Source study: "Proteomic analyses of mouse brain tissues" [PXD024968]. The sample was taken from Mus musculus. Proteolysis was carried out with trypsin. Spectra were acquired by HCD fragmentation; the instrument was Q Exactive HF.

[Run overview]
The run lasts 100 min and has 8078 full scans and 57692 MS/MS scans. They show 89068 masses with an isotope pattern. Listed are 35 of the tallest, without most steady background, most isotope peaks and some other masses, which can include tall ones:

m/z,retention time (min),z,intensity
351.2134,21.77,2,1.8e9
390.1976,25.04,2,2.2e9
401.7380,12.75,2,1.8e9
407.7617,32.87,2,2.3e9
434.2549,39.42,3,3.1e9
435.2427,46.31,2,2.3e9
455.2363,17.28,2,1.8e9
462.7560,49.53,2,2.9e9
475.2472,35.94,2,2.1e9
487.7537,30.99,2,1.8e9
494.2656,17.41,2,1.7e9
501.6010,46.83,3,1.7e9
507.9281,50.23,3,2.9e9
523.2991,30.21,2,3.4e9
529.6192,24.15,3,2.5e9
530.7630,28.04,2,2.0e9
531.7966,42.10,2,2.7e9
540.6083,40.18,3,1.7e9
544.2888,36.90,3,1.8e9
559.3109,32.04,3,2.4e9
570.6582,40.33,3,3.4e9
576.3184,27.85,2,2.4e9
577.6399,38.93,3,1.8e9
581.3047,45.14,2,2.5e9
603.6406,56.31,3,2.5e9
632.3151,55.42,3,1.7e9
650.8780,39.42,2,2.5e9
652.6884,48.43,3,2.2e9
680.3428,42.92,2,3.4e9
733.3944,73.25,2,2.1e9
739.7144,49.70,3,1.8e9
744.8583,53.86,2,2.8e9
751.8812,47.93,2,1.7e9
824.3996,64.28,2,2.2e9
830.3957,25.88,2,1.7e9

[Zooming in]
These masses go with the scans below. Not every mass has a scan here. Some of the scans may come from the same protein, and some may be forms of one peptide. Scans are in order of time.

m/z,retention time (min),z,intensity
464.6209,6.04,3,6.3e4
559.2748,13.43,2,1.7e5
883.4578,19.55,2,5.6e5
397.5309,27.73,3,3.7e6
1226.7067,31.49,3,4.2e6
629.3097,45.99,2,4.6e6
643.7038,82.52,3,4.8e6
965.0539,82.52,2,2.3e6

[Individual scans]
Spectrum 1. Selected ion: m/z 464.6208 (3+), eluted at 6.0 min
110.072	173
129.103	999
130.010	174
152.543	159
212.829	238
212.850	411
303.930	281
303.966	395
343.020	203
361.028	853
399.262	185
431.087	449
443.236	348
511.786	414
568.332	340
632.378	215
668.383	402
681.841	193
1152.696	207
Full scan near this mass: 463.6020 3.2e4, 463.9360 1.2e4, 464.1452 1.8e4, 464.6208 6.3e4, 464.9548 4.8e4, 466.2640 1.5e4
Best candidate: KKLPEKPKPNGR
Confidence in the match: highly likely, 90%
Source protein: Protein LYRIC (Mtdh, Q80WJ7)
Labelled peaks:
* 129.103 = b2++
* 443.236 = y4+
* 511.786 = y9++
* 568.332 = y10++
* 632.378 = y11++
* 668.383 = y6+

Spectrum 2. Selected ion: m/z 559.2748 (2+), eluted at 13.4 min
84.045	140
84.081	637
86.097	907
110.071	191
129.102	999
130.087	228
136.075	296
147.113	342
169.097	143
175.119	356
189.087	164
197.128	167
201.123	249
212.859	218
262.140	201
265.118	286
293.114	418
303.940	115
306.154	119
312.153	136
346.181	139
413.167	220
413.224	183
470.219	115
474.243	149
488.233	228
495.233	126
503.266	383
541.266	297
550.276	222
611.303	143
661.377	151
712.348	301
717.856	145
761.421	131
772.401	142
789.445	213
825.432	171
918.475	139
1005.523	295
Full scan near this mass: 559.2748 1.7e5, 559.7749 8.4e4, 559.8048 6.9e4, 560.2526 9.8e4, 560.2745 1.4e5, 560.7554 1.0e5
Best candidate: YEITHQGNR
Confidence in the match: almost certain, 99%
Source protein: Alpha-protein kinase 3 (Alpk3, Q924C5)
Labelled peaks:
* 84.045 = imm E-H2O
* 86.097 = imm L/I
* 110.071 = imm H
* 136.075 = imm Y
* 175.119 = y1+
* 265.118 = a2+
* 293.114 = b2+
* 306.154 = y5++
* 346.181 = y3+
* 413.224 = y7++
* 474.243 = y4+
* 550.276 = precursor-H2O++
* 611.303 = y5+
* 712.348 = y6+
* 825.432 = y7+

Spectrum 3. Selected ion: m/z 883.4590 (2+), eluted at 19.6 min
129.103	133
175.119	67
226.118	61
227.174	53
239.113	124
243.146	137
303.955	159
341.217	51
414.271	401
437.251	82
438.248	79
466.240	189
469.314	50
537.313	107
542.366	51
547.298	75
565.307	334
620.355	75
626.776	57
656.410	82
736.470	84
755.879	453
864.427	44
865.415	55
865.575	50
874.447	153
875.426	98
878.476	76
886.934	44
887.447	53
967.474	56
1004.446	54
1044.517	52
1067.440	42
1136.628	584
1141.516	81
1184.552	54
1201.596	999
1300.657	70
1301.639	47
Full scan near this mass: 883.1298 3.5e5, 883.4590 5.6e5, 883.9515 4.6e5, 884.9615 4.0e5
Best candidate: HTNLVPHGTEKDVYR
Confidence in the match: highly likely, 90%
Source protein: Murinoglobulin-1 (Mug1, P28665)
Labelled peaks:
* 175.119 = y1+
* 239.113 = b2+
* 437.251 = y3+
* 438.248 = a4+
* 466.240 = b4+
* 537.313 = a5+
* 547.298 = b5-H2O+
* 565.307 = b5+
* 755.879 = y13-NH3++
* 874.447 = precursor-H2O++
* 967.474 = y8+
* 1184.552 = y10-NH3+
* 1201.596 = y10+
* 1300.657 = y11+

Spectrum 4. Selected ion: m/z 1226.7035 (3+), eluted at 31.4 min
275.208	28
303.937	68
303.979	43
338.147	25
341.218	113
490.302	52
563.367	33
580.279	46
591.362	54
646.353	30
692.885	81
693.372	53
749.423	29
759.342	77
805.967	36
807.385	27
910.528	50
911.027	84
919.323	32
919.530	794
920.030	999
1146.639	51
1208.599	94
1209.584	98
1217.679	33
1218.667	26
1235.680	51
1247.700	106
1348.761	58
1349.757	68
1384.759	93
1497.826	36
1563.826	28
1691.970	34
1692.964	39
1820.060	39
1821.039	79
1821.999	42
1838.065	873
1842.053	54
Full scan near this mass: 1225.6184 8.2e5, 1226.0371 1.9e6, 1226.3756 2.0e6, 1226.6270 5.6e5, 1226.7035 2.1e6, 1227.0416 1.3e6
Best candidate: YPGWVILVGTGALGLLLLFLLGYGWAAAC[+57.0215]AGARKK with an M+2 precursor
Confidence in the match: about even, 45%
Not ruled out: another sequence or form (about even, 55%)
Source protein: Protein LYRIC (Mtdh, Q80WJ7), if the peptide is right
Labelled peaks:
* 275.208 = y2+
* 910.528 = b8-H2O+
* 1146.639 = y21++
* 1384.759 = b14+
* 1497.826 = b15+

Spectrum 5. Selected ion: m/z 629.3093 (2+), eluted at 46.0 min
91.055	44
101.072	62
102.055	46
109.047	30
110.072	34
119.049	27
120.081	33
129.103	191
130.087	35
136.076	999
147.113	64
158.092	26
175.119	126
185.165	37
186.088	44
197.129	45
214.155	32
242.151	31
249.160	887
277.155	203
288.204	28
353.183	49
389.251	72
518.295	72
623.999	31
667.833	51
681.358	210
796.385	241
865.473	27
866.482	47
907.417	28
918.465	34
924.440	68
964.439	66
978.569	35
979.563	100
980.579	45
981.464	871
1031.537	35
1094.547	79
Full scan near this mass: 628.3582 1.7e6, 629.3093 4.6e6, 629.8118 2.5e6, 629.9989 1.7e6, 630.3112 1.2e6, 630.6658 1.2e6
Best candidate: YLGQDYETLR
Confidence in the match: almost certain, 99%
Source protein: Calpain-1 catalytic subunit (Capn1, O35350)
Labelled peaks:
* 101.072 = imm Q
* 102.055 = imm E
* 136.076 = imm Y
* 158.092 = y1-NH3+
* 175.119 = y1+
* 186.088 = int(GQ)
* 249.160 = a2+
* 277.155 = b2+
* 288.204 = y2+
* 389.251 = y3+
* 518.295 = y4+
* 681.358 = y5+
* 796.385 = y6+
* 907.417 = y7-NH3+
* 924.440 = y7+
* 964.439 = y8-NH3+
* 981.464 = y8+
* 1094.547 = y9+

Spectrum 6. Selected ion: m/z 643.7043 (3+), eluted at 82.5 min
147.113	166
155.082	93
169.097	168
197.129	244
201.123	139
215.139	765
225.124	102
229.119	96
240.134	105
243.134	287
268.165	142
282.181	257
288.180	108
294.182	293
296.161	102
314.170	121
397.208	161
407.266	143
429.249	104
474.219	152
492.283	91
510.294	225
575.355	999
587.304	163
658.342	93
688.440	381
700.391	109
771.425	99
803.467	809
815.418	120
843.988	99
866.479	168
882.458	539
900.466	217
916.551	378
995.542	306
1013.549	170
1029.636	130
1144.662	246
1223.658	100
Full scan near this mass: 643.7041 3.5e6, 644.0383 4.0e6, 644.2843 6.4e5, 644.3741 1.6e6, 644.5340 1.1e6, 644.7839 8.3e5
Best candidate: ELALTEKDIIDLPALFK
Confidence in the match: almost certain, 98%
Source protein: Protein-arginine deiminase type-2 (Padi2, Q08642)
Labelled peaks:
* 147.113 = y1+
* 169.097 = int(PA)
* 201.123 = int(DI-CO)
* 215.139 = a2+
* 225.124 = b2-H2O+
* 229.119 = int(DI)
* 243.134 = b2+
* 282.181 = int(LPA)
* 288.180 = y5++
* 294.182 = y2+
* 296.161 = b3-H2O+
* 314.170 = b3+
* 397.208 = int(DLPA)
* 407.266 = y3+
* 429.249 = int(PALF)
* 474.219 = int(TEKD)
* 510.294 = b5-H2O+
* 575.355 = y5+
* 688.440 = y6+
* 803.467 = y7+
* 843.988 = y15++
* 882.458 = b8-H2O+
* 900.466 = b8+
* 916.551 = y8+
* 995.542 = b9-H2O+
* 1013.549 = b9+
* 1029.636 = y9+
* 1144.662 = y10+
* 1223.658 = b11-H2O+

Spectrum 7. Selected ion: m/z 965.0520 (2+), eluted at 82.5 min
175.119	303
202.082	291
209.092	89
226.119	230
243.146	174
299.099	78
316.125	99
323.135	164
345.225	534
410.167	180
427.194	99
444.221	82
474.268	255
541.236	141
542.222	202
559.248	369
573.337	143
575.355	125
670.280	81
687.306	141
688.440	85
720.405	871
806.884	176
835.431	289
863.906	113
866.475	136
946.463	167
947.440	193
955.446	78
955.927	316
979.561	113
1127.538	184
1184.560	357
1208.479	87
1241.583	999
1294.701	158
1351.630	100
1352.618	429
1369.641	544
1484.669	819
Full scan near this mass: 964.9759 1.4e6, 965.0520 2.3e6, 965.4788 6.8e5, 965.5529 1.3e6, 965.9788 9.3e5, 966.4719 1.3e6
Best candidate: ELALTEKDIIDLPALFK
Confidence in the match: about even, 60%
Not ruled out: another sequence or form (about even, 40%)
Source protein: Protein-arginine deiminase type-2 (Padi2, Q08642), if the peptide is right
Labelled peaks:
* 575.355 = y5+
* 688.440 = y6+

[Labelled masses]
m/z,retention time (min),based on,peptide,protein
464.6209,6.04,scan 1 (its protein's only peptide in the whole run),KKLPEKPKPNGR,Mtdh (rests on one peptide)
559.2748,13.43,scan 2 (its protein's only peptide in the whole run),YEITHQGNR,Alpk3 (rests on one peptide)
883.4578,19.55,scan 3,HTNLVPHGTEKDVYR,Mug1
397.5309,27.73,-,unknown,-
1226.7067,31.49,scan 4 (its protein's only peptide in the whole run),YPGWVILVGTGALGLLLLFLLGYGWAAAC[+57.0215]AGARKK with an M+2 precursor (only a guess),"Mtdh, if the peptide is right (rests on one peptide)"
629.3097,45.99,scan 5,YLGQDYETLR,Capn1
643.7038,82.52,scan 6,ELALTEKDIIDLPALFK,Padi2
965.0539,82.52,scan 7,ELALTEKDIIDLPALFK (uncertain),"Padi2, if the peptide is right"